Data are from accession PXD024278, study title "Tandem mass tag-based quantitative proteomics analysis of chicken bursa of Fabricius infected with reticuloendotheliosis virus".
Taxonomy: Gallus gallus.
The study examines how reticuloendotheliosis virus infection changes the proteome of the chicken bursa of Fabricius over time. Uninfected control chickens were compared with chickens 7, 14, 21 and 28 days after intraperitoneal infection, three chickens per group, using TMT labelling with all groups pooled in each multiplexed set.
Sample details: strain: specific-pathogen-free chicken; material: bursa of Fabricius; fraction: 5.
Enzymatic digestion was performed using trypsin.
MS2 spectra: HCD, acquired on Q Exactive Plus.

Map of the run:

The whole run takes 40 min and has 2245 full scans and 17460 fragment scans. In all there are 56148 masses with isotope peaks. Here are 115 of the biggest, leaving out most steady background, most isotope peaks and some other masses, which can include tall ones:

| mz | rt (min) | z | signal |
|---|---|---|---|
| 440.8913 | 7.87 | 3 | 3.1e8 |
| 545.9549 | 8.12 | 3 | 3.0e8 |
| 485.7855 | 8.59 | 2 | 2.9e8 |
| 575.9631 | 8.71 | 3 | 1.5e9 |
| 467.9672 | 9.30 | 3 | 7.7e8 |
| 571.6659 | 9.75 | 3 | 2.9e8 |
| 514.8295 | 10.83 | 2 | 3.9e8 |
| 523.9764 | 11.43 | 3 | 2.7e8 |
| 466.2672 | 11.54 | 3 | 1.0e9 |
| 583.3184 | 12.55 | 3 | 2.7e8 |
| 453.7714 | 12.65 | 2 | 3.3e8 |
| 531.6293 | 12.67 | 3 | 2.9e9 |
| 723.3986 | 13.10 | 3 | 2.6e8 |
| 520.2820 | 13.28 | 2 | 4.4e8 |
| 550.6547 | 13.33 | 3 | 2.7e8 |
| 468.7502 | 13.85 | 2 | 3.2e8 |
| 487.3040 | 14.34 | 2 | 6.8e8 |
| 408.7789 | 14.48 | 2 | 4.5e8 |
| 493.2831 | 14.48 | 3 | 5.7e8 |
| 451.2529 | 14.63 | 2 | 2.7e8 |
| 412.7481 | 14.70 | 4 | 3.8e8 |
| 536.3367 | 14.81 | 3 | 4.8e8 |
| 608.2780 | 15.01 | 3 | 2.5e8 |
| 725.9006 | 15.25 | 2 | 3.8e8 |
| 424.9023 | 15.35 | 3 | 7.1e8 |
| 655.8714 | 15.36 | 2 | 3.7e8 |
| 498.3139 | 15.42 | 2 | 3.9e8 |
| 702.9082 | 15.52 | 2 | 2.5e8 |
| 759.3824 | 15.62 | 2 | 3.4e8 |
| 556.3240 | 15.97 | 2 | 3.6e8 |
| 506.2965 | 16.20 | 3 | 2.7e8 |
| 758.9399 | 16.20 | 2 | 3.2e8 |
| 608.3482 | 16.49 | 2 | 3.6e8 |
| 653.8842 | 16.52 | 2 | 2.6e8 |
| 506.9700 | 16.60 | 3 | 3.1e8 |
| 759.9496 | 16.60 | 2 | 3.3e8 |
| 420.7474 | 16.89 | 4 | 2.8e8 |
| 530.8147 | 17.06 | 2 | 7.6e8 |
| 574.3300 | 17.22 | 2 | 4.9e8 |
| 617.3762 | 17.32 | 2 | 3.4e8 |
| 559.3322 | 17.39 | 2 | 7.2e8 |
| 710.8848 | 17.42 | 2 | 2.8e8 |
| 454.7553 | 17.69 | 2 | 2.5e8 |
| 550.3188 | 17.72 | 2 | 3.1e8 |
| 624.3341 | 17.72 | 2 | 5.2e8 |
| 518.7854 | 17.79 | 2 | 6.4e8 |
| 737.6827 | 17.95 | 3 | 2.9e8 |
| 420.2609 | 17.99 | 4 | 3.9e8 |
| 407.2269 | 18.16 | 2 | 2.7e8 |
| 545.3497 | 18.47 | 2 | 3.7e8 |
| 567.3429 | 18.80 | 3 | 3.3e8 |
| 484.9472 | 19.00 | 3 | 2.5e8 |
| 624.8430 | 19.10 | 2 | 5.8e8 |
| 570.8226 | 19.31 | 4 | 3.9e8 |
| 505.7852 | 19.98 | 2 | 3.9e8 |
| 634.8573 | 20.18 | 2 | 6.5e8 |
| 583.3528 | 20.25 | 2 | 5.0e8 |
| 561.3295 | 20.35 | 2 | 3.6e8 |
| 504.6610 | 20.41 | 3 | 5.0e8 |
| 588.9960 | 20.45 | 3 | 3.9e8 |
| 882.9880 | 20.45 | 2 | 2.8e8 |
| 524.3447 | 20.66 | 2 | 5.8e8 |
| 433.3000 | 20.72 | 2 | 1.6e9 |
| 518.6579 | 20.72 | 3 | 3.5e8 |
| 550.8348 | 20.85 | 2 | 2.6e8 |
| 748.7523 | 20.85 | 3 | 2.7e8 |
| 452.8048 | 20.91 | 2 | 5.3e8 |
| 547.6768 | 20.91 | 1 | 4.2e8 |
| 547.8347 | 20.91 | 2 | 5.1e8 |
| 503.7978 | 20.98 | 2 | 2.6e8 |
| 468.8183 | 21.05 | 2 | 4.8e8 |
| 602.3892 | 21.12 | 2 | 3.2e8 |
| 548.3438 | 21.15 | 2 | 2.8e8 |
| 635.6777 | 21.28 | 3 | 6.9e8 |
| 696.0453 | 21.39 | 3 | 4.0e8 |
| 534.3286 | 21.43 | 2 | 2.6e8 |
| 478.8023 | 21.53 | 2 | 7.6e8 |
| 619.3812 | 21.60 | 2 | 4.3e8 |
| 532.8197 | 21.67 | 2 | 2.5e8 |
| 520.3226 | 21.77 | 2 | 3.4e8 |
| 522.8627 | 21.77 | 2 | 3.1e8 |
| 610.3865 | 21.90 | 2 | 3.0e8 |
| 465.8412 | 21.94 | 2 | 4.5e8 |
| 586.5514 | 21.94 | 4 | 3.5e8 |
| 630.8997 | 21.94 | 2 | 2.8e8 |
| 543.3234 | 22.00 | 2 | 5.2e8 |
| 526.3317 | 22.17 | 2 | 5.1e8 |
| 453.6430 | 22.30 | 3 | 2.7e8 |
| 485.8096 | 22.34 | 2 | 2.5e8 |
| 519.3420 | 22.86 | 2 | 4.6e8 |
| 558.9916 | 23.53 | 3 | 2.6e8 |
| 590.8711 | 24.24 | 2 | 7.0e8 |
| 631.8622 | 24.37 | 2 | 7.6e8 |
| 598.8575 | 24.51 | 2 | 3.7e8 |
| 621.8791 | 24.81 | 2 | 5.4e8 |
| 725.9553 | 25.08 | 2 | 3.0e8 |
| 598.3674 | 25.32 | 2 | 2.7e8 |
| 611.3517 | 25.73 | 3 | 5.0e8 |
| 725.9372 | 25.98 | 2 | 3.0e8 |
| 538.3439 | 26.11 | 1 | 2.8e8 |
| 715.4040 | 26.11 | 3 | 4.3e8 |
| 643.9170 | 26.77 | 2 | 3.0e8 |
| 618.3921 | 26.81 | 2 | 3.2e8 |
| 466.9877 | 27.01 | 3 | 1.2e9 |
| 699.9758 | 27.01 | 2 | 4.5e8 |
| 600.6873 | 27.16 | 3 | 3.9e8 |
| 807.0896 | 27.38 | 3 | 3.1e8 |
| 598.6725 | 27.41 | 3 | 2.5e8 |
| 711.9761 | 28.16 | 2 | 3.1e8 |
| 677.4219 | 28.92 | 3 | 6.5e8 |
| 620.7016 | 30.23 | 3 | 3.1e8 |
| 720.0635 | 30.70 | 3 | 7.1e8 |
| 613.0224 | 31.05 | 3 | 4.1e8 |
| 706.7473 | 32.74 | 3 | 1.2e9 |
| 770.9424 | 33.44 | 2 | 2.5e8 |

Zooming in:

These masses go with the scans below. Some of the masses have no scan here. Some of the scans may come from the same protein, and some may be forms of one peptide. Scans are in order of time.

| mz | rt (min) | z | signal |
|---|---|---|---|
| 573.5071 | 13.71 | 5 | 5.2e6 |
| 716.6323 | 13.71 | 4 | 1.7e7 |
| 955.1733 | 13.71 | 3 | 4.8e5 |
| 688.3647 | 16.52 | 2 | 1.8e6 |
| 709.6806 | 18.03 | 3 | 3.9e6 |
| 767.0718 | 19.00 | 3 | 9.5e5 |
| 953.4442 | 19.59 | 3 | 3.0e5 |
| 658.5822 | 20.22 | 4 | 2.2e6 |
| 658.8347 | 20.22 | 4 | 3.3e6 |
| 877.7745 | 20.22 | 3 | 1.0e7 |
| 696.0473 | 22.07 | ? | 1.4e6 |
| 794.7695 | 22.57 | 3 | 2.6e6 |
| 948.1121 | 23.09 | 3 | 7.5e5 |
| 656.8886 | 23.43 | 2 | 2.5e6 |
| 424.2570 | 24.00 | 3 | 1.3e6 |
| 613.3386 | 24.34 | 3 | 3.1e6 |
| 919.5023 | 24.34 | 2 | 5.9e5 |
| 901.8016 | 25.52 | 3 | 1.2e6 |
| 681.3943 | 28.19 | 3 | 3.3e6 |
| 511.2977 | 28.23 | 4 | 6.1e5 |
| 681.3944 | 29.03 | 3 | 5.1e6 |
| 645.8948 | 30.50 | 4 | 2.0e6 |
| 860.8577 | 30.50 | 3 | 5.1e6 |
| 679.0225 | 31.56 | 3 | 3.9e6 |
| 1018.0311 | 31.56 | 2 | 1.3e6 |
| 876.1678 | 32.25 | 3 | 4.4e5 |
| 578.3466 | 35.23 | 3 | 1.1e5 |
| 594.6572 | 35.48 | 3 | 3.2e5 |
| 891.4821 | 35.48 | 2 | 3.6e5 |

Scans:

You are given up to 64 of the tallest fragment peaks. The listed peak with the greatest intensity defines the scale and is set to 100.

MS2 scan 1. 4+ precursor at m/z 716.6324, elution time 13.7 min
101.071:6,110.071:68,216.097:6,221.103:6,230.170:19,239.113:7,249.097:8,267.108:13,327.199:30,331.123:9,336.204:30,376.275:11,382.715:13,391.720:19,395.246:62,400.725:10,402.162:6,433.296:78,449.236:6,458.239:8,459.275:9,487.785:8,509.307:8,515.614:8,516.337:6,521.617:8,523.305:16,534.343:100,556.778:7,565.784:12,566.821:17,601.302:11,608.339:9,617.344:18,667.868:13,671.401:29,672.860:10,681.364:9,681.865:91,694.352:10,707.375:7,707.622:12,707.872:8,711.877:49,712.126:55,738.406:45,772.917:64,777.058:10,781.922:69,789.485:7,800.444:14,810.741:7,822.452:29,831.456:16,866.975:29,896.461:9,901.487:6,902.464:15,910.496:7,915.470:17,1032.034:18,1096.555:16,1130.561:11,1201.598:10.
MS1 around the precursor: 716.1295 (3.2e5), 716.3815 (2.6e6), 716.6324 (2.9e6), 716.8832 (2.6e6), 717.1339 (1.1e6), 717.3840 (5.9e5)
Proposed peptide: (+229.16)-SK(+229.16)DQGASTEISVASQDEHTGK(+229.16) via the M+1 peak [99%]
Source protein: Family with sequence similarity 129 member A (FAM129A, A0A8V0YCB0)
Peak identities: [(101.07, "immonium Q"), (110.07, "immonium H"), (216.10, "int(SQ)"), (221.10, "int(HT-H2O)"), (230.17, "intact tag"), (239.11, "int(HT)"), (249.10, "int(EH-H2O)"), (267.11, "int(EH)"), (327.20, "y4-H2O^2"), (331.12, "int(SQD)"), (336.20, "y4^2"), (376.28, "y1"), (391.72, "y5-H2O^2"), (395.25, "b3^2"), (400.73, "y5^2"), (402.16, "int(ASQD)"), (433.30, "y2"), (449.24, "y6-H2O^2"), (458.24, "y6^2"), (459.28, "b4^2"), (487.79, "b5^2"), (516.34, "y3-H2O"), (523.31, "b6^2"), (534.34, "y3"), (556.78, "y8-H2O^2"), (565.78, "y8^2"), (566.82, "b7^2"), (601.30, "y9^2"), (608.34, "b8-H2O^2"), (617.34, "b8^2"), (671.40, "y4"), (672.86, "b9-H2O^2"), (681.87, "b9^2"), (694.35, "y11^2"), (711.88, "p-H2O^4"), (712.13, "p-NH3^4"), (738.41, "b10^2"), (772.92, "b11-H2O^2"), (777.06, "b18^3"), (781.92, "b11^2"), (789.49, "b3"), (800.44, "y5"), (810.74, "b19^3"), (822.45, "b12-H2O^2"), (831.46, "b12^2"), (866.98, "b13^2"), (901.49, "b14-H2O^2"), (910.50, "b14^2"), (915.47, "y6"), (1032.03, "b16^2"), (1096.56, "b17^2"), (1130.56, "y8"), (1201.60, "y9")]

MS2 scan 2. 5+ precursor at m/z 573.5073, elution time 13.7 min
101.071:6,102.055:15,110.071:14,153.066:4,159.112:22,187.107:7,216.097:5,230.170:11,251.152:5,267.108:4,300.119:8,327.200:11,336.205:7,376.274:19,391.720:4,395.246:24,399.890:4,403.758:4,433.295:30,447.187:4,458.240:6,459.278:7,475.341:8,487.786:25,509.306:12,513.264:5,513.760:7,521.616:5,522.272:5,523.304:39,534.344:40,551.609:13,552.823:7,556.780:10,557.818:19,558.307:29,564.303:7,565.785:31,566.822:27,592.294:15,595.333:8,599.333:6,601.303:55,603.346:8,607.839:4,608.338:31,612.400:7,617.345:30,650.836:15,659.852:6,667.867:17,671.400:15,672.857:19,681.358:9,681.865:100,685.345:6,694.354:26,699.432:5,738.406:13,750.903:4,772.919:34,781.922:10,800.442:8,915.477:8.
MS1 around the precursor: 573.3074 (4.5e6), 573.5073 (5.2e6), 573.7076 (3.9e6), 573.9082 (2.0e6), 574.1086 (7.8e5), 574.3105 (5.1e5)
Proposed peptide: (+229.16)-SK(+229.16)DQGASTEISVASQDEHTGK(+229.16) via the M+1 peak [99%]
Source protein: Family with sequence similarity 129 member A (FAM129A, A0A8V0YCB0)
Peak identities: [(101.07, "immonium Q"), (102.06, "immonium E"), (110.07, "immonium H"), (159.11, "int(SV-CO)"), (187.11, "int(SV)"), (216.10, "int(SQ)"), (230.17, "intact tag"), (267.11, "int(EH)"), (327.20, "y4-H2O^2"), (336.21, "y4^2"), (376.27, "y1"), (391.72, "y5-H2O^2"), (395.25, "b3^2"), (433.30, "y2"), (458.24, "y6^2"), (459.28, "b4^2"), (487.79, "b5^2"), (513.26, "y7-H2O^2"), (513.76, "y7-NH3^2"), (522.27, "y7^2"), (523.30, "b6^2"), (534.34, "y3"), (556.78, "y8-H2O^2"), (557.82, "b7-H2O^2"), (558.31, "b7-NH3^2"), (565.79, "y8^2"), (566.82, "b7^2"), (592.29, "y9-H2O^2"), (601.30, "y9^2"), (608.34, "b8-H2O^2"), (617.35, "b8^2"), (650.84, "y10^2"), (671.40, "y4"), (672.86, "b9-H2O^2"), (681.87, "b9^2"), (685.35, "y11-H2O^2"), (694.35, "y11^2"), (738.41, "b10^2"), (772.92, "b11-H2O^2"), (781.92, "b11^2"), (800.44, "y5"), (915.48, "y6")]

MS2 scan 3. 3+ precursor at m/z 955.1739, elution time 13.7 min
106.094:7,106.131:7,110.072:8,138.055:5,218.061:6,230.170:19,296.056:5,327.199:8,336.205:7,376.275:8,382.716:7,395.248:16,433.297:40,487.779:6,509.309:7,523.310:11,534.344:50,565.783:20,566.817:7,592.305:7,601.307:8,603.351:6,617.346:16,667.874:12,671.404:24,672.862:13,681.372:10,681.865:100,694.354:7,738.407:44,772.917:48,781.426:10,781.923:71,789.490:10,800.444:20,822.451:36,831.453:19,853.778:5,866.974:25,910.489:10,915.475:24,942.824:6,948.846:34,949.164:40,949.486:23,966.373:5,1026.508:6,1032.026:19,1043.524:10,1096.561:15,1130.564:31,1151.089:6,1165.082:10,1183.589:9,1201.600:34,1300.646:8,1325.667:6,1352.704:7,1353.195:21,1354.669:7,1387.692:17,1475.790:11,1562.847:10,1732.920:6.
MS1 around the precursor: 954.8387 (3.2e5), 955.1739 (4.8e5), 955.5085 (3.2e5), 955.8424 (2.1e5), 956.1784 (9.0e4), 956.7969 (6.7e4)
Proposed peptide: (+229.16)-SK(+229.16)DQGASTEISVASQDEHTGK(+229.16) via the M+1 peak [99%]
Source protein: Family with sequence similarity 129 member A (FAM129A, A0A8V0YCB0)
Peak identities: [(110.07, "immonium H"), (230.17, "intact tag"), (327.20, "y4-H2O^2"), (336.21, "y4^2"), (376.28, "y1"), (395.25, "b3^2"), (433.30, "y2"), (487.78, "b5^2"), (523.31, "b6^2"), (534.34, "y3"), (565.78, "y8^2"), (566.82, "b7^2"), (592.31, "y9-H2O^2"), (601.31, "y9^2"), (617.35, "b8^2"), (671.40, "y4"), (672.86, "b9-H2O^2"), (681.87, "b9^2"), (694.35, "y11^2"), (738.41, "b10^2"), (772.92, "b11-H2O^2"), (781.92, "b11^2"), (789.49, "b3"), (800.44, "y5"), (822.45, "b12-H2O^2"), (831.45, "b12^2"), (866.97, "b13^2"), (910.49, "b14^2"), (915.48, "y6"), (948.85, "p-H2O^3"), (949.16, "p-NH3^3"), (1026.51, "y7-NH3"), (1032.03, "b16^2"), (1043.52, "y7"), (1096.56, "b17^2"), (1130.56, "y8"), (1165.08, "b18^2"), (1183.59, "y9-H2O"), (1201.60, "y9"), (1300.65, "y10"), (1387.69, "y11"), (1475.79, "b10"), (1562.85, "b11"), (1732.92, "b13")]

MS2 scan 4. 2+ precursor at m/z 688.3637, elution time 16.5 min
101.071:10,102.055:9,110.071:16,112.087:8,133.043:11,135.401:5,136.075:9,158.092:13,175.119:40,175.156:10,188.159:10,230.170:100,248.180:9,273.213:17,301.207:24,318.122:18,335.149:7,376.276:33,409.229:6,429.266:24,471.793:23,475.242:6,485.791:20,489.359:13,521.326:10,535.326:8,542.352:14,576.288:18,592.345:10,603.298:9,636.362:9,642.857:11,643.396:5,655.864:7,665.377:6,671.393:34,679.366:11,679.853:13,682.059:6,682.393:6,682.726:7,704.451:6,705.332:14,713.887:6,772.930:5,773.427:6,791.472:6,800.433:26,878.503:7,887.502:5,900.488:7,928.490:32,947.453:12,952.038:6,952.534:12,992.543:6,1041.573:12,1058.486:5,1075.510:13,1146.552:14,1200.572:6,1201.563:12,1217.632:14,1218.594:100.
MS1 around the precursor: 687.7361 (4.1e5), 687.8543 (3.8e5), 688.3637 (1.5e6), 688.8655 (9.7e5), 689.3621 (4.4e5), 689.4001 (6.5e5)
Proposed peptide: (+229.16)-AQLEEQLC(+57.02)R [99%]
Source protein: KN motif and ankyrin repeat domain-containing protein 4 (KANK4, A0A8V0ZP92)
Peak identities: [(101.07, "immonium Q"), (102.06, "immonium E"), (112.09, "immonium R-NH3"), (133.04, "immonium C(cam)"), (158.09, "y1-NH3"), (175.12, "y1"), (230.17, "intact tag"), (273.21, "a1"), (301.21, "b1"), (318.12, "y2-NH3"), (335.15, "y2"), (429.27, "b2"), (542.35, "b3"), (576.29, "y4"), (643.40, "a4"), (671.39, "b4"), (679.85, "p-NH3^2"), (705.33, "y5"), (800.43, "b5"), (928.49, "b6"), (947.45, "y7"), (1041.57, "b7"), (1058.49, "y8-NH3"), (1075.51, "y8")]

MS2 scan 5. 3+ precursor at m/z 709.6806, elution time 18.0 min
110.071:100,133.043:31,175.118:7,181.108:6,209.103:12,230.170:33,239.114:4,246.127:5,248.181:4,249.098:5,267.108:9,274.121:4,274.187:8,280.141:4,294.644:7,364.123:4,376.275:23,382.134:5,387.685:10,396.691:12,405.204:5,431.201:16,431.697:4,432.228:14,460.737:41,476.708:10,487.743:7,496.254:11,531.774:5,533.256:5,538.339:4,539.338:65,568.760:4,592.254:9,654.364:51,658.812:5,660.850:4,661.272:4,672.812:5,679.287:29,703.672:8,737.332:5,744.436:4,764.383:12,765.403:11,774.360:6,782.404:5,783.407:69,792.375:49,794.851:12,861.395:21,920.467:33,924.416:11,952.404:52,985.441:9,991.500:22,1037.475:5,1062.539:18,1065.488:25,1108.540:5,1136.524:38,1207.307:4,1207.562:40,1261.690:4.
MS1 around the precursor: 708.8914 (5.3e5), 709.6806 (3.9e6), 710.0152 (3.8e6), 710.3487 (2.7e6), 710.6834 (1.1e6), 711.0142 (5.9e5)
Proposed peptide: (+229.16)-SDC(+57.02)SLC(+57.02)LAAHEDYK(+229.16) [99%]
Source protein: Plexin-B2 (PLXNB2, A0A8V0X4N3)
Peak identities: [(110.07, "immonium H"), (133.04, "immonium C(cam)"), (181.11, "int(AH-CO)"), (209.10, "int(AH)"), (230.17, "intact tag"), (239.11, "int(HE-CO)"), (246.13, "int(LC(+57.02)-CO)"), (249.10, "int(HE-H2O)"), (267.11, "int(HE)"), (274.12, "int(LC(+57.02))"), (280.14, "int(AAH)"), (364.12, "int(HED-H2O)"), (376.28, "y1"), (382.13, "int(HED)"), (432.23, "b2"), (460.74, "y5^2"), (487.74, "y6-NH3^2"), (496.25, "y6^2"), (531.77, "y7^2"), (539.34, "y2"), (592.25, "b3"), (654.36, "y3"), (672.81, "b10^2"), (679.29, "b4"), (703.67, "p-H2O^3"), (737.33, "b11^2"), (764.38, "a5"), (765.40, "y4-H2O"), (774.36, "b5-H2O"), (783.41, "y4"), (792.38, "b5"), (794.85, "b12^2"), (920.47, "y5"), (952.40, "b6"), (991.50, "y6"), (1062.54, "y7"), (1065.49, "b7"), (1136.52, "b8"), (1207.56, "b9")]

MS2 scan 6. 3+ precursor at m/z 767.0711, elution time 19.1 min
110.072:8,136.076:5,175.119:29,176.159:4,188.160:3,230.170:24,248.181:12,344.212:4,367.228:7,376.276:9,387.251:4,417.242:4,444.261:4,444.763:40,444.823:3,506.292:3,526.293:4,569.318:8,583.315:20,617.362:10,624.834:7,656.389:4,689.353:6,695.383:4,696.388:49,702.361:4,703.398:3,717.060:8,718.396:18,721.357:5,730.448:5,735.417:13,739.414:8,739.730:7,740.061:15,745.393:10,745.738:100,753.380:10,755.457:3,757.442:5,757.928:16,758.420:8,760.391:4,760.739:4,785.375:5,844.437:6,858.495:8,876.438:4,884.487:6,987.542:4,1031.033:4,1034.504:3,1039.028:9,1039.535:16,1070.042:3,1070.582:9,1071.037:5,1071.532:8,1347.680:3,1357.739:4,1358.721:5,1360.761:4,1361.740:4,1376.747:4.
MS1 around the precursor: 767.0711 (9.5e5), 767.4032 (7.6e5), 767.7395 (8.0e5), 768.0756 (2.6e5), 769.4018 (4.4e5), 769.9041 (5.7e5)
Proposed peptide: (+229.16)-K(+229.16)GEDYNM(+15.99)EQISIIER [99%]
Source protein: Tyrosine-protein kinase BTK (BTK, Q8JH64)
Peak identities: [(136.08, "immonium Y"), (175.12, "y1"), (230.17, "intact tag"), (387.25, "b3^2"), (417.24, "y3"), (444.76, "b4^2"), (526.29, "b5^2"), (583.32, "b6^2"), (617.36, "y5"), (721.36, "b8^2"), (730.45, "y6"), (745.74, "p-CH4SO^3"), (785.38, "b9^2"), (858.50, "y7"), (876.44, "b11-H2O^2"), (987.54, "y8"), (1070.58, "y9-CH4SO"), (1347.68, "y11-CH4SO")]

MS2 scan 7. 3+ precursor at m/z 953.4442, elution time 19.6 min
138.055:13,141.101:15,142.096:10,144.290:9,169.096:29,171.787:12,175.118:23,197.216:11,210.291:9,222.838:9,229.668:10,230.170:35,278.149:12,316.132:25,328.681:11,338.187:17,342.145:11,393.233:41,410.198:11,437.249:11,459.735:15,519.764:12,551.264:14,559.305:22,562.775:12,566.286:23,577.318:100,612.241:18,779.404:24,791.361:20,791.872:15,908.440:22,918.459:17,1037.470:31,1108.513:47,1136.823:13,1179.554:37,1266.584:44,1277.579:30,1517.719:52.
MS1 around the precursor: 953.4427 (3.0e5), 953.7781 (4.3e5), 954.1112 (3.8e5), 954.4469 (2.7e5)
Proposed peptide: (+229.16)-YPSPPM(+15.99)GSGSAPAM(+15.99)SAAEENVEYVR [99%]
Source protein: CRK like proto-oncogene, adaptor protein (CRKL, A0A8V1A7Z0)
Peak identities: [(141.10, "int(AP-CO)"), (169.10, "int(AP)"), (175.12, "y1"), (230.17, "intact tag"), (316.13, "int(PAM(+15.99))"), (342.15, "int(PPM(+15.99))"), (393.23, "b1"), (437.25, "y3"), (559.31, "b3-H2O"), (566.29, "y4"), (577.32, "b3"), (779.40, "y6"), (791.36, "y14^2"), (908.44, "y7"), (918.46, "b6"), (1037.47, "y8"), (1108.51, "y9"), (1179.55, "y10"), (1266.58, "y11"), (1277.58, "b11"), (1517.72, "y14-CH4SO")]

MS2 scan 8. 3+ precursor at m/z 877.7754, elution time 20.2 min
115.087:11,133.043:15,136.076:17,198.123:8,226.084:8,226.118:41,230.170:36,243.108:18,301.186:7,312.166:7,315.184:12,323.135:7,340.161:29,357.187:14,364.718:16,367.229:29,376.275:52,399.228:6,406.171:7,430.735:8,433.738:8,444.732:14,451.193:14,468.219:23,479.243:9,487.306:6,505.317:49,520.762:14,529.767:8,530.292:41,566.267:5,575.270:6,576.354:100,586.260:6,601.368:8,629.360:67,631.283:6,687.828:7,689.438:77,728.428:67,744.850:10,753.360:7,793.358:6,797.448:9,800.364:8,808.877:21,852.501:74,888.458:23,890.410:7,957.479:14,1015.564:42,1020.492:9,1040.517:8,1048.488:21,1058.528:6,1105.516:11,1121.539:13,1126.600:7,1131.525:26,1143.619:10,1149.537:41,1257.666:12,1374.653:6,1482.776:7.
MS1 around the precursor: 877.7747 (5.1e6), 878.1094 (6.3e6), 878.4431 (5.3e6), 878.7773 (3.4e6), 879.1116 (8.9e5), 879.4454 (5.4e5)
Proposed peptide: (+229.16)-HYVVC(+57.02)C(+57.02)TPQNQYYLAEK(+229.16) [99%]
Source protein: Tyrosine-protein kinase BTK (BTK, Q8JH64)
Peak identities: [(133.04, "immonium C(cam)"), (136.08, "immonium Y"), (198.12, "int(PQ-CO)"), (226.12, "int(PQ)"), (230.17, "intact tag"), (243.11, "int(QN)"), (315.18, "b3^2"), (340.16, "int(PQN)"), (364.72, "b4^2"), (367.23, "b1"), (376.28, "y1"), (406.17, "int(NQY)"), (444.73, "b5^2"), (468.22, "int(PQNQ)"), (487.31, "y2-H2O"), (505.32, "y2"), (530.29, "b2"), (566.27, "b7-H2O^2"), (575.27, "b7^2"), (576.35, "y3"), (601.37, "a3"), (629.36, "b3"), (631.28, "int(PQNQY)"), (687.83, "b9^2"), (689.44, "y4"), (728.43, "b4"), (744.85, "b10^2"), (800.36, "b11-NH3^2"), (808.88, "b11^2"), (852.50, "y5"), (888.46, "b5"), (890.41, "b12^2"), (1015.56, "y6"), (1020.49, "a6"), (1048.49, "b6"), (1121.54, "a7"), (1126.60, "y7-NH3"), (1131.53, "b7-H2O"), (1143.62, "y7"), (1149.54, "b7"), (1257.67, "y8"), (1374.65, "b9"), (1482.78, "y10")]

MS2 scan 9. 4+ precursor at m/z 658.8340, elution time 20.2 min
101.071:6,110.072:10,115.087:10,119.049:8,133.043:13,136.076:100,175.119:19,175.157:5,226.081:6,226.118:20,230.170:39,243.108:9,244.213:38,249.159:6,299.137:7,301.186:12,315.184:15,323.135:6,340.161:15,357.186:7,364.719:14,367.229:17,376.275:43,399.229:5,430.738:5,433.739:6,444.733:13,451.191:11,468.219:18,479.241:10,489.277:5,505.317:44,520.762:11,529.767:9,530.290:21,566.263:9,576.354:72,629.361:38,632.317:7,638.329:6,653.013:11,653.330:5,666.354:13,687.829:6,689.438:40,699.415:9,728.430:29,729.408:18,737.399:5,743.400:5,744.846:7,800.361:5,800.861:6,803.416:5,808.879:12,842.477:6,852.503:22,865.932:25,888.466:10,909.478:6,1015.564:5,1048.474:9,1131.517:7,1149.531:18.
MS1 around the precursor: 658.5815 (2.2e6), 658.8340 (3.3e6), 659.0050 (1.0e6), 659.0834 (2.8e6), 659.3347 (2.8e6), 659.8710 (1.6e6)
Proposed peptide: (+229.16)-HYVVC(+57.02)C(+57.02)TPQNQYYLAEK(+229.16) via the M+1 peak [99%]
Source protein: Tyrosine-protein kinase BTK (BTK, Q8JH64)
Peak identities: [(101.07, "immonium Q"), (110.07, "immonium H"), (133.04, "immonium C(cam)"), (136.08, "immonium Y"), (226.12, "int(PQ)"), (230.17, "intact tag"), (243.11, "int(QN)"), (315.18, "b3^2"), (340.16, "int(PQN)"), (364.72, "b4^2"), (367.23, "b1"), (376.28, "y1"), (444.73, "b5^2"), (468.22, "int(PQNQ)"), (505.32, "y2"), (530.29, "b2"), (566.26, "b7-H2O^2"), (576.35, "y3"), (629.36, "b3"), (687.83, "b9^2"), (689.44, "y4"), (728.43, "b4"), (744.85, "b10^2"), (800.36, "b11-NH3^2"), (800.86, "b11-NH3^2 13C"), (808.88, "b11^2"), (852.50, "y5"), (888.47, "b5"), (1015.56, "y6"), (1131.52, "b7-H2O"), (1149.53, "b7")]

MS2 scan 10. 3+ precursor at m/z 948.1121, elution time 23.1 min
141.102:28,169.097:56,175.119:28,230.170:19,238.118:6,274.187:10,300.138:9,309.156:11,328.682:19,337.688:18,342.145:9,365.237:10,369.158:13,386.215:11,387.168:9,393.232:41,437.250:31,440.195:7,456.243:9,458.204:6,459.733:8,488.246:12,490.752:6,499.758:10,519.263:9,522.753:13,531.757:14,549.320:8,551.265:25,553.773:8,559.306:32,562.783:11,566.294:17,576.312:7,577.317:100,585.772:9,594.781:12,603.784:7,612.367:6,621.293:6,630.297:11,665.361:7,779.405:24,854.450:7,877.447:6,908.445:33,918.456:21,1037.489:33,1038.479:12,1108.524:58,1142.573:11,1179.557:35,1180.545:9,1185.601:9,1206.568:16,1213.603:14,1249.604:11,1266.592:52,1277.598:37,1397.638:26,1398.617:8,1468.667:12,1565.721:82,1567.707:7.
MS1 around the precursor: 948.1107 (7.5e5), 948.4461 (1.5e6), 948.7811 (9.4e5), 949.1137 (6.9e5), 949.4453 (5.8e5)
Compared with scan 7, the neutral mass is about 16.00 Da lighter. Shared peaks include scan 7's y3, y4, y6, y7, y8, y9, y10 and y11.
Proposed peptide: (+229.16)-YPSPPM(+15.99)GSGSAPAMSAAEENVEYVR [99%]
Source protein: CRK like proto-oncogene, adaptor protein (CRKL, A0A8V1A7Z0)
Peak identities: [(141.10, "int(AP-CO)"), (169.10, "int(AP)"), (175.12, "y1"), (230.17, "intact tag"), (274.19, "y2"), (300.14, "int(PAM)"), (342.15, "int(PPM(+15.99))"), (365.24, "a1"), (387.17, "int(PAMS)"), (393.23, "b1"), (437.25, "y3"), (458.20, "int(PAMSA)"), (549.32, "a3"), (559.31, "b3-H2O"), (566.29, "y4"), (577.32, "b3"), (665.36, "y5"), (779.41, "y6"), (908.45, "y7"), (918.46, "b6"), (1037.49, "y8"), (1108.52, "y9"), (1142.57, "b10-CH4SO"), (1179.56, "y10"), (1206.57, "b10"), (1213.60, "b11-CH4SO"), (1249.60, "a11"), (1266.59, "y11"), (1277.60, "b11"), (1397.64, "y12"), (1468.67, "y13"), (1565.72, "y14")]

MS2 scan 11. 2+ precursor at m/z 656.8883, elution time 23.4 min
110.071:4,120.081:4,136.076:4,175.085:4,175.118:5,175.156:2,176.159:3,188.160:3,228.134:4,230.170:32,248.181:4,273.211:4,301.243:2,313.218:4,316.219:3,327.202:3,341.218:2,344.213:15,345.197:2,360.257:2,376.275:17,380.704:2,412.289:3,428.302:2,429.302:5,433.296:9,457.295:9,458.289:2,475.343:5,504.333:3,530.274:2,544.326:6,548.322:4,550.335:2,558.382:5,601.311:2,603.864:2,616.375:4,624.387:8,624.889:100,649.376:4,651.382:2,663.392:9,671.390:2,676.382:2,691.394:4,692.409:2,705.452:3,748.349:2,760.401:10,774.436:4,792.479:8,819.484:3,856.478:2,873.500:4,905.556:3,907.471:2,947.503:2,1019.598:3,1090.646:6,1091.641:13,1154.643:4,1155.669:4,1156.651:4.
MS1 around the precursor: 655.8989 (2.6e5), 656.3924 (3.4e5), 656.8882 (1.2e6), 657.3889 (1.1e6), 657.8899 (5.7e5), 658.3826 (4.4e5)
Proposed peptide: (+229.16)-NISFM(+15.99)VK(+229.16) [99%]
Source protein: Disintegrin and metalloproteinase domain-containing protein 10 (RCJMB04_11h1, Q5F3N4)
Peak identities: [(120.08, "immonium F"), (230.17, "intact tag"), (316.22, "a1"), (344.21, "b1"), (376.28, "y1"), (429.30, "a2"), (457.30, "b2"), (475.34, "y2"), (544.33, "b3"), (558.38, "y3-CH4SO"), (624.89, "p-CH4SO^2"), (691.39, "b4"), (705.45, "y4-CH4SO"), (774.44, "b5-CH4SO"), (792.48, "y5-CH4SO"), (856.48, "y5"), (873.50, "b6-CH4SO")]

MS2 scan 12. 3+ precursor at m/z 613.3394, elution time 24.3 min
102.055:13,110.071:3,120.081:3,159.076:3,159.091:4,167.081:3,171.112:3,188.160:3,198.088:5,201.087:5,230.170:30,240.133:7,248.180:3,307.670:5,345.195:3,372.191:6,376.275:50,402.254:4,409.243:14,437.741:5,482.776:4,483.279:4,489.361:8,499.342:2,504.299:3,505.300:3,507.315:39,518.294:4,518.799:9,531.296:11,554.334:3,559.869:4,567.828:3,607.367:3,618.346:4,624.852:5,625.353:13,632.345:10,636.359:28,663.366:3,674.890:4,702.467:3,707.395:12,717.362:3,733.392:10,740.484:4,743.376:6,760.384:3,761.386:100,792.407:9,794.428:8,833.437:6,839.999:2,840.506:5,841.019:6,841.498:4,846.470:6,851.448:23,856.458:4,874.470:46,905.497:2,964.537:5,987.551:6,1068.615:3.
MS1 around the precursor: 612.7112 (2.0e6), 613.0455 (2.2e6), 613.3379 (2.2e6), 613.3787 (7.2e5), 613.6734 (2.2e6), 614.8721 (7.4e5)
Proposed peptide: (+229.16)-TAETEILGSAEMK(+229.16) [99%]
Source protein: Family with sequence similarity 129 member A (FAM129A, A0A8V0YCB0)
Peak identities: [(102.06, "immonium E"), (159.08, "int(SA)"), (171.11, "int(LG)"), (201.09, "int(AE)"), (230.17, "intact tag"), (345.20, "y4-H2O^2"), (376.28, "y1"), (402.25, "b2"), (507.32, "y2"), (531.30, "b3"), (618.35, "y3-H2O"), (632.35, "b4"), (636.36, "y3"), (707.40, "y4"), (733.39, "a5"), (743.38, "b5-H2O"), (761.39, "b5"), (794.43, "y5"), (833.44, "y6-H2O"), (846.47, "a6"), (851.45, "y6"), (856.46, "b6-H2O"), (874.47, "b6"), (964.54, "y7"), (987.55, "b7")]

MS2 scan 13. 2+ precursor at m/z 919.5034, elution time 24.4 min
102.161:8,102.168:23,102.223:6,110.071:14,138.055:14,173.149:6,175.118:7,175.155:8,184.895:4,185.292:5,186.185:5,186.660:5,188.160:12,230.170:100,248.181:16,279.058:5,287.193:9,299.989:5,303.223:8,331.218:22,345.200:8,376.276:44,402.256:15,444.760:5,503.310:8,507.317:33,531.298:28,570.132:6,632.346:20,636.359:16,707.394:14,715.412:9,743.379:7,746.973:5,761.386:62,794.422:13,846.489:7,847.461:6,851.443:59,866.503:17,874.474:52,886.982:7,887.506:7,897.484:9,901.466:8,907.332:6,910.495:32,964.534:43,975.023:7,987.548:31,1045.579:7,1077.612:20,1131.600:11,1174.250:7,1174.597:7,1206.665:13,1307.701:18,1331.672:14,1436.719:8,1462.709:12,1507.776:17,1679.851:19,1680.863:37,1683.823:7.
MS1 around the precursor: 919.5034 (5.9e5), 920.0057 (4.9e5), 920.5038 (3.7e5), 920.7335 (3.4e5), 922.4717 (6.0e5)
Same neutral mass as scan 12, at another charge and at about the same time. Shared peaks include scan 12's b7, y1, y2, y3, y4, y5, y6 and y7.
Proposed peptide: (+229.16)-TAETEILGSAEMK(+229.16) [99%]
Source protein: Family with sequence similarity 129 member A (FAM129A, A0A8V0YCB0)
Peak identities: [(230.17, "intact tag"), (303.22, "a1"), (331.22, "b1"), (376.28, "y1"), (402.26, "b2"), (503.31, "a3"), (507.32, "y2"), (531.30, "b3"), (632.35, "b4"), (636.36, "y3"), (707.39, "y4"), (743.38, "b5-H2O"), (761.39, "b5"), (794.42, "y5"), (851.44, "y6"), (874.47, "b6"), (910.50, "p-H2O^2"), (964.53, "y7"), (987.55, "b7"), (1077.61, "y8"), (1131.60, "b9"), (1206.67, "y9"), (1307.70, "y10"), (1331.67, "b11"), (1462.71, "b12"), (1507.78, "y12")]

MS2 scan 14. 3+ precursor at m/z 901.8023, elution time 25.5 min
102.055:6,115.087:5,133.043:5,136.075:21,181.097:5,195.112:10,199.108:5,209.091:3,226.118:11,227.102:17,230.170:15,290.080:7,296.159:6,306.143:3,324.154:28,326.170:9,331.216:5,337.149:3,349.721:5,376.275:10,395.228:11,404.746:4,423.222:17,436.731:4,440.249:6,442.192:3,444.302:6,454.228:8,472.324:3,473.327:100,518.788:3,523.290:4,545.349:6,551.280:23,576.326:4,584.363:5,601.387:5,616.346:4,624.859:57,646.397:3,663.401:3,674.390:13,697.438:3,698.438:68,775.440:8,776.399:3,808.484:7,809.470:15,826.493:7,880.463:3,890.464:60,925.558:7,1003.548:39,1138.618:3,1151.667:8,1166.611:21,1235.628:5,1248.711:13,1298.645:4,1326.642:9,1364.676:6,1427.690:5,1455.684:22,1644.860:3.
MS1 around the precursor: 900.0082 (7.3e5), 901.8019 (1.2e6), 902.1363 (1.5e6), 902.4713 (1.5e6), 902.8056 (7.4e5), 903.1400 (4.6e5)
Proposed peptide: (+229.16)-TLTETDLYC(+57.02)EPPEVQPQPK(+229.16) [99%]
Source protein: Plexin-B2 (PLXNB2, A0A8V0X4N3)
Peak identities: [(102.06, "immonium E"), (133.04, "immonium C(cam)"), (136.08, "immonium Y"), (195.11, "int(PP)"), (199.11, "int(EP-CO)"), (209.09, "int(EP-H2O)"), (226.12, "int(QP)"), (227.10, "int(EP)"), (230.17, "intact tag"), (290.08, "int(C(+57.02)E)"), (306.14, "int(EPP-H2O)"), (324.15, "int(EPP)"), (326.17, "int(PEV)"), (331.22, "b1"), (349.72, "y4^2"), (376.28, "y1"), (423.22, "int(PPEV)"), (444.30, "b2"), (454.23, "int(PEVQ)"), (473.33, "y2"), (545.35, "b3"), (551.28, "int(PPEVQ)"), (584.36, "y3-NH3"), (601.39, "y3"), (616.35, "y9-NH3^2"), (624.86, "y9^2"), (646.40, "a4"), (674.39, "b4"), (698.44, "y4"), (775.44, "b5"), (809.47, "y5-NH3"), (826.49, "y5"), (890.46, "b6"), (925.56, "y6"), (1003.55, "b7"), (1138.62, "a8"), (1151.67, "y8"), (1166.61, "b8"), (1248.71, "y9"), (1298.65, "a9"), (1326.64, "b9"), (1427.69, "a10"), (1455.68, "b10")]

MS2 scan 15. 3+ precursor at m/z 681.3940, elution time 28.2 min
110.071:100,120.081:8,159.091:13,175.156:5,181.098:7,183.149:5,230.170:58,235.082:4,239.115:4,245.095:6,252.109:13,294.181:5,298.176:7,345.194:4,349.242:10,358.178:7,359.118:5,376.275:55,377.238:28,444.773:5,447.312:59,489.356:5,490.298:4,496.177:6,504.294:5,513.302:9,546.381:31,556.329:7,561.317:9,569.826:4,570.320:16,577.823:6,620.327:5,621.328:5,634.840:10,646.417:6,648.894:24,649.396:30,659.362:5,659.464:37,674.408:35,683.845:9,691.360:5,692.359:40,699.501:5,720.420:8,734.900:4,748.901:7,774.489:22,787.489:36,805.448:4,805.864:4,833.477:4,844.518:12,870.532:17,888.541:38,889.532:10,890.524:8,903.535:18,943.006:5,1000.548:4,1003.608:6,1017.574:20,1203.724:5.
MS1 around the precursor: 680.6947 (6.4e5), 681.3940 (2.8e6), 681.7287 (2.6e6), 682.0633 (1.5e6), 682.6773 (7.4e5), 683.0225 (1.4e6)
Proposed peptide: (+229.16)-FPSLLTHNEN(+0.98)LVAK(+229.16) [99%]
Source protein: Ribosomal protein (RPL10A, F6SU35)
Peak identities: [(110.07, "immonium H"), (120.08, "immonium F"), (230.17, "intact tag"), (239.12, "int(TH)"), (252.11, "int(HN)"), (298.18, "int(PSL)"), (349.24, "a1"), (359.12, "int(NEN(+0.98))"), (376.28, "y1"), (377.24, "b1"), (447.31, "y2"), (496.18, "int(HNEN(+0.98))"), (504.29, "b7-H2O^2"), (513.30, "b7^2"), (546.38, "y3"), (561.32, "b3"), (570.32, "b8^2"), (577.82, "y8^2"), (634.84, "b9^2"), (659.46, "y4"), (674.41, "b4"), (683.85, "b10-NH3^2"), (692.36, "b10^2"), (748.90, "b11^2"), (774.49, "y5"), (787.49, "b5"), (833.48, "y13^2"), (870.53, "b6-H2O"), (888.54, "b6"), (903.54, "y6"), (1000.55, "y7-NH3"), (1017.57, "y7")]

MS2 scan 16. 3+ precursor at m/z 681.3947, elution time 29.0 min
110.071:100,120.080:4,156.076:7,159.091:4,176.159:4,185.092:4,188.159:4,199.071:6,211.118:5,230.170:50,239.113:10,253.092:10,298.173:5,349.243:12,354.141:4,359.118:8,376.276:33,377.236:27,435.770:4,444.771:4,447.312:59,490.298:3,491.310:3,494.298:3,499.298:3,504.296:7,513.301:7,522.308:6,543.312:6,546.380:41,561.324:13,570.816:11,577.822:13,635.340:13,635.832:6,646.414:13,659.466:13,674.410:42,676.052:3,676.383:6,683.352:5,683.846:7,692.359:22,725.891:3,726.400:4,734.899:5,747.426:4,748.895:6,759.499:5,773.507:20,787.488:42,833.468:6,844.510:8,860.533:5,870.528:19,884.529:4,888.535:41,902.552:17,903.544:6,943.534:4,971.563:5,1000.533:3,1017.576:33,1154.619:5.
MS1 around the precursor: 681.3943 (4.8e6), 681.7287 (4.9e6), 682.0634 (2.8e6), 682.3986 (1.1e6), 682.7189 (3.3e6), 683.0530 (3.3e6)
The same precursor as scan 15. A modification may sit on another residue here, which would move the fragments between the two sites. The peaks in common include scan 15's b11^2, y1, y2, y3, y4, y7, y8^2 and y13^2.
Proposed peptide: (+229.16)-FPSLLTHN(+0.98)ENLVAK(+229.16) [99%]
Source protein: Ribosomal protein (RPL10A, F6SU35)
Peak identities: [(110.07, "immonium H"), (120.08, "immonium F"), (185.09, "int(PS)"), (211.12, "int(TH-CO)"), (230.17, "intact tag"), (239.11, "int(TH)"), (253.09, "int(HN(+0.98))"), (298.17, "int(PSL)"), (349.24, "a1"), (354.14, "int(THN(+0.98))"), (359.12, "int(N(+0.98)EN)"), (376.28, "y1"), (377.24, "b1"), (447.31, "y2"), (504.30, "b7-H2O^2"), (513.30, "b7^2"), (543.31, "b3-H2O"), (546.38, "y3"), (561.32, "b3"), (570.82, "b8^2"), (577.82, "y8^2"), (635.34, "b9^2"), (646.41, "a4"), (659.47, "y4"), (674.41, "b4"), (676.38, "y10-NH3^2"), (683.35, "b10-H2O^2"), (683.85, "b10-NH3^2"), (692.36, "b10^2"), (748.90, "b11^2"), (759.50, "a5"), (773.51, "y5"), (787.49, "b5"), (833.47, "y13^2"), (870.53, "b6-H2O"), (884.53, "y6-H2O"), (888.54, "b6"), (902.55, "y6"), (1017.58, "y7"), (1154.62, "y8")]

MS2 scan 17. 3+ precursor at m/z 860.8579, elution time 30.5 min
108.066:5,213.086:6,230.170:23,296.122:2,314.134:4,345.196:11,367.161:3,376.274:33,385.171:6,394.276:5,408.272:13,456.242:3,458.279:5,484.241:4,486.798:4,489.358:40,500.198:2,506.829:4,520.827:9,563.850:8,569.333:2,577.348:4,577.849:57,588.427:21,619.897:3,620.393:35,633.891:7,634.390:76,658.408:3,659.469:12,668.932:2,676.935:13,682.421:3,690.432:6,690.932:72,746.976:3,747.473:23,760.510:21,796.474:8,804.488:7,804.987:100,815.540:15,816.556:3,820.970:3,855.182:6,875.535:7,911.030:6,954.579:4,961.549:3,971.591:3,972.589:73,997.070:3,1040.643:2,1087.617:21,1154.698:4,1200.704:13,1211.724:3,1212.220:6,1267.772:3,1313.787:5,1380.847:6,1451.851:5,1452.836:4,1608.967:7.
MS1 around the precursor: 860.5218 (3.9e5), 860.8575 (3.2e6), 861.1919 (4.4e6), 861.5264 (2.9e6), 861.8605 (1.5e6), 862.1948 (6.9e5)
Proposed peptide: (+229.16)-DIK(+229.16)PQNLLLDPDTAVLK(+229.16) [99%]
Source protein: Glycogen synthase kinase-3 beta (GSK3A, A0A8V1A1J1)
Peak identities: [(213.09, "int(DP)"), (230.17, "intact tag"), (296.12, "int(PDT-H2O)"), (314.13, "int(PDT)"), (345.20, "b1"), (376.27, "y1"), (385.17, "int(PDTA)"), (408.27, "b3^2"), (458.28, "b2"), (484.24, "int(PDTAV)"), (486.80, "y7^2"), (489.36, "y2"), (520.83, "b5^2"), (569.33, "b6-NH3^2"), (577.85, "b6^2"), (588.43, "y3"), (634.39, "b7^2"), (659.47, "y4"), (682.42, "b8-NH3^2"), (690.93, "b8^2"), (747.47, "b9^2"), (760.51, "y5"), (796.47, "b10-NH3^2"), (804.99, "b10^2"), (815.54, "b3"), (855.18, "p-NH3^3"), (875.54, "y6"), (911.03, "b12^2"), (954.58, "y7-H2O"), (961.55, "b13^2"), (972.59, "y7"), (997.07, "b14^2"), (1040.64, "b5"), (1087.62, "y8"), (1154.70, "b6"), (1200.70, "y9"), (1267.77, "b7"), (1313.79, "y10"), (1380.85, "b8"), (1608.97, "b10")]

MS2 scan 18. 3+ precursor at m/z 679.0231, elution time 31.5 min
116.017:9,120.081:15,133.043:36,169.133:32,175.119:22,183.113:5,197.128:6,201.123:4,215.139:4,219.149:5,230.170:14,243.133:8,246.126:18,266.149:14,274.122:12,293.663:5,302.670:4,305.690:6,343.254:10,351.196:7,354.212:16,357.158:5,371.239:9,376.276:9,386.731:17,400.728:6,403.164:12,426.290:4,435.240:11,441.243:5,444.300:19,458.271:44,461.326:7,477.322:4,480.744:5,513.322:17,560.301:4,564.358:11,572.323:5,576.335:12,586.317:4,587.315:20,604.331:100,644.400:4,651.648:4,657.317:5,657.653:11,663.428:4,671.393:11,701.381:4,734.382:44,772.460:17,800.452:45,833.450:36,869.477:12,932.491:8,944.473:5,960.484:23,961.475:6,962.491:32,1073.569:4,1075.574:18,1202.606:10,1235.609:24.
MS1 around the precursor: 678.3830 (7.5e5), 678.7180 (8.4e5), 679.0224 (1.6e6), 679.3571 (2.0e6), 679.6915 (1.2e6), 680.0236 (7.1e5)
Proposed peptide: (+229.16)-LTC(+57.02)PVC(+57.02)LEVFESPVR [99%]
Source protein: E3 ubiquitin-protein ligase RNF114 (RCJMB04_3f23, Q5ZM24)
Peak identities: [(120.08, "immonium F"), (133.04, "immonium C(cam)"), (169.13, "int(PV-CO)"), (175.12, "y1"), (197.13, "int(PV)"), (215.14, "int(LE-CO)"), (230.17, "intact tag"), (243.13, "int(LE)"), (246.13, "int(C(+57.02)L-CO)"), (274.12, "int(C(+57.02)L)"), (343.25, "b1"), (354.21, "y3-NH3"), (357.16, "int(C(+57.02)PV)"), (371.24, "y3"), (403.16, "int(C(+57.02)LE)"), (426.29, "b2-H2O"), (441.24, "y4-NH3"), (444.30, "b2"), (458.27, "y4"), (576.34, "a3"), (586.32, "b3-H2O"), (587.32, "y5"), (604.33, "b3"), (701.38, "b4"), (734.38, "y6"), (772.46, "a5"), (800.45, "b5"), (833.45, "y7"), (932.49, "a6"), (960.48, "b6"), (962.49, "y8"), (1073.57, "b7"), (1075.57, "y9"), (1202.61, "b8"), (1235.61, "y10")]

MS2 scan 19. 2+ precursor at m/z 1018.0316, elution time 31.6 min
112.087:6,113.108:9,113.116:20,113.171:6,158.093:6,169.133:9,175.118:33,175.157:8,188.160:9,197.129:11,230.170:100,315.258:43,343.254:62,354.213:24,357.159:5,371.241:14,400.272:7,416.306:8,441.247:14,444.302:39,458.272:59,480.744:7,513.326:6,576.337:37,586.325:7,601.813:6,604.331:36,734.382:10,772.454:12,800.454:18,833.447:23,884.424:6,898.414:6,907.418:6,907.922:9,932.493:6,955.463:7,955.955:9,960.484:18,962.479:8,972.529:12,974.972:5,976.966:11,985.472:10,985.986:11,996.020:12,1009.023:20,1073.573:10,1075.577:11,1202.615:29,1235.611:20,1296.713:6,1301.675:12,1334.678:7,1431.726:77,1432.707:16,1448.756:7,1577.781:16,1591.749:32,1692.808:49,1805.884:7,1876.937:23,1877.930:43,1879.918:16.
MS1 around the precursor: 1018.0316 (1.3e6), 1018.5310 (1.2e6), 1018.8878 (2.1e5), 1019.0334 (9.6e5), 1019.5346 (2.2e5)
Same neutral mass as scan 18, in a different charge state and at about the same time. Recurring here: scan 18's b8, y1, y3, y4, y6, y7, y9 and y10.
Proposed peptide: (+229.16)-LTC(+57.02)PVC(+57.02)LEVFESPVR [99%]
Source protein: E3 ubiquitin-protein ligase RNF114 (RCJMB04_3f23, Q5ZM24)
Peak identities: [(112.09, "immonium R-NH3"), (158.09, "y1-NH3"), (169.13, "int(PV-CO)"), (175.12, "y1"), (197.13, "int(PV)"), (230.17, "intact tag"), (315.26, "a1"), (343.25, "b1"), (354.21, "y3-NH3"), (357.16, "int(C(+57.02)PV)"), (371.24, "y3"), (416.31, "a2"), (441.25, "y4-NH3"), (444.30, "b2"), (458.27, "y4"), (576.34, "a3"), (586.33, "b3-H2O"), (604.33, "b3"), (734.38, "y6"), (772.45, "a5"), (800.45, "b5"), (833.45, "y7"), (932.49, "a6"), (960.48, "b6"), (1009.02, "p-H2O^2"), (1073.57, "b7"), (1075.58, "y9"), (1202.62, "b8"), (1235.61, "y10"), (1301.68, "b9"), (1334.68, "y11"), (1431.73, "y12"), (1448.76, "b10"), (1577.78, "b11"), (1591.75, "y13"), (1692.81, "y14")]

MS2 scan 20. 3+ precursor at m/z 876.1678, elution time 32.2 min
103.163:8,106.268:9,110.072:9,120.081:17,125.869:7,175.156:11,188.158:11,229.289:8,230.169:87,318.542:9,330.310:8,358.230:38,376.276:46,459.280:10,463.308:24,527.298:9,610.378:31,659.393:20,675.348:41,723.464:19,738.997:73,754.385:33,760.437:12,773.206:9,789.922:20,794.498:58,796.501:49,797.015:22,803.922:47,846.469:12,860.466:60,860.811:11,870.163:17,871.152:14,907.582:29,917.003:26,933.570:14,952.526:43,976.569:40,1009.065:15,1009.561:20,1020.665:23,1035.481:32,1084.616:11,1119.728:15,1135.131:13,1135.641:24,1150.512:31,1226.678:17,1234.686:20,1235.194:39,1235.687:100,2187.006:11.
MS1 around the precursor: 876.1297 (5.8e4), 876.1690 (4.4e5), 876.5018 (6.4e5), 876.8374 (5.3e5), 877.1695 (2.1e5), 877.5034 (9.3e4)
Proposed peptide: (+229.16)-QTTDSASDDK(+229.16)VLIALFSK(+229.16) [99%]
Source protein: Plexin-B2 (PLXNB2, A0A8V0X4N3)
Peak identities: [(120.08, "immonium F"), (230.17, "intact tag"), (358.23, "b1"), (376.28, "y1"), (459.28, "b2"), (463.31, "y2"), (610.38, "y3"), (675.35, "b4"), (723.46, "y4"), (739.00, "y9^2"), (754.39, "b10^2"), (794.50, "y5"), (803.92, "b11^2"), (860.47, "b12^2"), (870.16, "p-H2O^3"), (907.58, "y6"), (917.00, "b13^2"), (952.53, "b14^2"), (976.57, "y14^2"), (1009.07, "b15^2"), (1009.56, "b15^2 13C"), (1020.67, "y7"), (1035.48, "b8"), (1084.62, "y16^2"), (1119.73, "y8"), (1135.13, "y17^2"), (1135.64, "y17^2 13C"), (1150.51, "b9")]

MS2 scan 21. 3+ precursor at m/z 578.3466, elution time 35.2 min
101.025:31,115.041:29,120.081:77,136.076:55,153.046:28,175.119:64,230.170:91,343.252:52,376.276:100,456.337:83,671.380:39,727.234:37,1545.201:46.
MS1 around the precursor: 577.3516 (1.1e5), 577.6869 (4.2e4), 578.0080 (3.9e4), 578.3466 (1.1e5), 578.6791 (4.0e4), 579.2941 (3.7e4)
Proposed peptide: unknown

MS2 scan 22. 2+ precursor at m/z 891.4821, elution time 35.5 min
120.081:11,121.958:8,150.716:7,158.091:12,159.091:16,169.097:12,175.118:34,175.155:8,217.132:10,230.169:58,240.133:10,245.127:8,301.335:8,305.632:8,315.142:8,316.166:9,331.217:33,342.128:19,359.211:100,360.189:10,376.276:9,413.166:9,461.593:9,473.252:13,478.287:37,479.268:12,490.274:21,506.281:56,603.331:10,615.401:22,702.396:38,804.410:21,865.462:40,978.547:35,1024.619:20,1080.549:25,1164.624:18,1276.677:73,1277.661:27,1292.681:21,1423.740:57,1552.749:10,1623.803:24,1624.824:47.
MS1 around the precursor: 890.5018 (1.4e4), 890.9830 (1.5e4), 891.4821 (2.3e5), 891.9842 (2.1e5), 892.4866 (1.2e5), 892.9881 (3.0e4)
Proposed peptide: (+229.16)-EFPVYLWQPFAR [99%]
Source protein: Family with sequence similarity 129 member A (FAM129A, A0A8V0YCB0)
Peak identities: [(120.08, "immonium F"), (158.09, "y1-NH3"), (159.09, "immonium W"), (175.12, "y1"), (217.13, "int(FP-CO)"), (230.17, "intact tag"), (245.13, "int(FP)"), (315.14, "int(WQ)"), (316.17, "int(PFA)"), (331.22, "a1"), (359.21, "b1"), (360.19, "int(PVY)"), (473.25, "y4-NH3"), (478.29, "a2"), (490.27, "y4"), (506.28, "b2"), (603.33, "b3"), (702.40, "b4"), (804.41, "y6"), (865.46, "b5"), (978.55, "b6"), (1080.55, "y8"), (1164.62, "b7"), (1276.68, "y10"), (1292.68, "b8"), (1423.74, "y11")]

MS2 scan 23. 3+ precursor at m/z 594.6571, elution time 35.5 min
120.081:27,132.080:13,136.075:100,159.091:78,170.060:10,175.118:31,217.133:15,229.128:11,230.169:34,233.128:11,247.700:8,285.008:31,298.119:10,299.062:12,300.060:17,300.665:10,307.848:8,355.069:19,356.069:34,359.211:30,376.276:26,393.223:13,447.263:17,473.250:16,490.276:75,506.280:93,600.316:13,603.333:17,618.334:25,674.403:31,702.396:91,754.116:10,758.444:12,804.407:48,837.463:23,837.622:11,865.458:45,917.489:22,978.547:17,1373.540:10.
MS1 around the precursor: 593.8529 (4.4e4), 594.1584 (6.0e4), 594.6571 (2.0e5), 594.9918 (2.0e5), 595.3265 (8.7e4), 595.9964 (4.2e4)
Same neutral mass as scan 22, in a different charge state and at about the same time. Recurring here: that scan's b2, b3, b4, b5, b6, y1, y4 and y6.
Proposed peptide: (+229.16)-EFPVYLWQPFAR [99%]
Source protein: Family with sequence similarity 129 member A (FAM129A, A0A8V0YCB0)
Peak identities: [(120.08, "immonium F"), (136.08, "immonium Y"), (159.09, "immonium W"), (175.12, "y1"), (229.13, "y2-NH3"), (230.17, "intact tag"), (359.21, "b1"), (393.22, "y3"), (473.25, "y4-NH3"), (490.28, "y4"), (506.28, "b2"), (603.33, "b3"), (618.33, "y5"), (674.40, "a4"), (702.40, "b4"), (804.41, "y6"), (837.46, "a5"), (865.46, "b5"), (917.49, "y7"), (978.55, "b6")]

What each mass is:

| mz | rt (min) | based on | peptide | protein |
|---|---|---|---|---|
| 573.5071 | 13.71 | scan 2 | (+229.16)-SK(+229.16)DQGASTEISVASQDEHTGK(+229.16) via the M+1 peak | FAM129A |
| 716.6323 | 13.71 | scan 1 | (+229.16)-SK(+229.16)DQGASTEISVASQDEHTGK(+229.16) via the M+1 peak | FAM129A |
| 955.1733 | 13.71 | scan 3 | (+229.16)-SK(+229.16)DQGASTEISVASQDEHTGK(+229.16) via the M+1 peak | FAM129A |
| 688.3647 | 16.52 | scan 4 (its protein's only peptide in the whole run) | (+229.16)-AQLEEQLC(+57.02)R | KANK4 (rests on one peptide) |
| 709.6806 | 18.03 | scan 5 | (+229.16)-SDC(+57.02)SLC(+57.02)LAAHEDYK(+229.16) | PLXNB2 |
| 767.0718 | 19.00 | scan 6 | (+229.16)-K(+229.16)GEDYNM(+15.99)EQISIIER | BTK |
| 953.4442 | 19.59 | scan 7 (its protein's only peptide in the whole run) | (+229.16)-YPSPPM(+15.99)GSGSAPAM(+15.99)SAAEENVEYVR | CRKL (rests on one peptide) |
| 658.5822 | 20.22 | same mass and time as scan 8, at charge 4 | (+229.16)-HYVVC(+57.02)C(+57.02)TPQNQYYLAEK(+229.16) | BTK |
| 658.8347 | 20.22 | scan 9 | (+229.16)-HYVVC(+57.02)C(+57.02)TPQNQYYLAEK(+229.16) via the M+1 peak | BTK |
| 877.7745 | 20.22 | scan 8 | (+229.16)-HYVVC(+57.02)C(+57.02)TPQNQYYLAEK(+229.16) | BTK |
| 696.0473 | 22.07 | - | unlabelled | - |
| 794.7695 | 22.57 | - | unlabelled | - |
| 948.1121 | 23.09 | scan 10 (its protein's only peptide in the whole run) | (+229.16)-YPSPPM(+15.99)GSGSAPAMSAAEENVEYVR | CRKL (rests on one peptide) |
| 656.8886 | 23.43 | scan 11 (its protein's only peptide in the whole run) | (+229.16)-NISFM(+15.99)VK(+229.16) | Disintegrin and metalloproteinase domain-containing protein 10 (Q5F3N4) (rests on one peptide) |
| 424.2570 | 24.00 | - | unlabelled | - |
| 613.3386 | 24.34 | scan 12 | (+229.16)-TAETEILGSAEMK(+229.16) | FAM129A |
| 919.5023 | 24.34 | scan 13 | (+229.16)-TAETEILGSAEMK(+229.16) | FAM129A |
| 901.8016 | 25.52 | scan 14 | (+229.16)-TLTETDLYC(+57.02)EPPEVQPQPK(+229.16) | PLXNB2 |
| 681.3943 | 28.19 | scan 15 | (+229.16)-FPSLLTHNEN(+0.98)LVAK(+229.16) | RPL10A |
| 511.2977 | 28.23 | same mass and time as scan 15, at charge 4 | (+229.16)-FPSLLTHNEN(+0.98)LVAK(+229.16) | RPL10A |
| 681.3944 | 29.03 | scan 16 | (+229.16)-FPSLLTHN(+0.98)ENLVAK(+229.16) | RPL10A |
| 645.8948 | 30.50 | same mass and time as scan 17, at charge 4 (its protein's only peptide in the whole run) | (+229.16)-DIK(+229.16)PQNLLLDPDTAVLK(+229.16) | GSK3A (rests on one peptide) |
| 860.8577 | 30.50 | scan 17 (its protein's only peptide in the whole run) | (+229.16)-DIK(+229.16)PQNLLLDPDTAVLK(+229.16) | GSK3A (rests on one peptide) |
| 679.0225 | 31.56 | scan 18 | (+229.16)-LTC(+57.02)PVC(+57.02)LEVFESPVR | E3 ubiquitin-protein ligase RNF114 (Q5ZM24) |
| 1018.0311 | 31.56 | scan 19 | (+229.16)-LTC(+57.02)PVC(+57.02)LEVFESPVR | E3 ubiquitin-protein ligase RNF114 (Q5ZM24) |
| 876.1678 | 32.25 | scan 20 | (+229.16)-QTTDSASDDK(+229.16)VLIALFSK(+229.16) | PLXNB2 |
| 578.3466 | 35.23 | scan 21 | unlabelled | - |
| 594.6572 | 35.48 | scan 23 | (+229.16)-EFPVYLWQPFAR | FAM129A |
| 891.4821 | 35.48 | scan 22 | (+229.16)-EFPVYLWQPFAR | FAM129A |

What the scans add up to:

- Scans 1, 2, 3, 12, 13, 22 and 23: 3 peptides of Family with sequence similarity 129 member A (FAM129A, A0A8V0YCB0). These scans cover residues 208-219, 813-825 and 855-875 of its 1160 residues.
- Scans 5, 14 and 20: 3 peptides of Plexin-B2 (PLXNB2, A0A8V0X4N3). These scans cover residues 299-316, 775-788 and 1148-1166 of its 1845 residues.
- Scans 6, 8 and 9: 2 peptides of Tyrosine-protein kinase BTK (BTK, Q8JH64). These scans cover residues 82-96 and 331-347 of its 657 residues.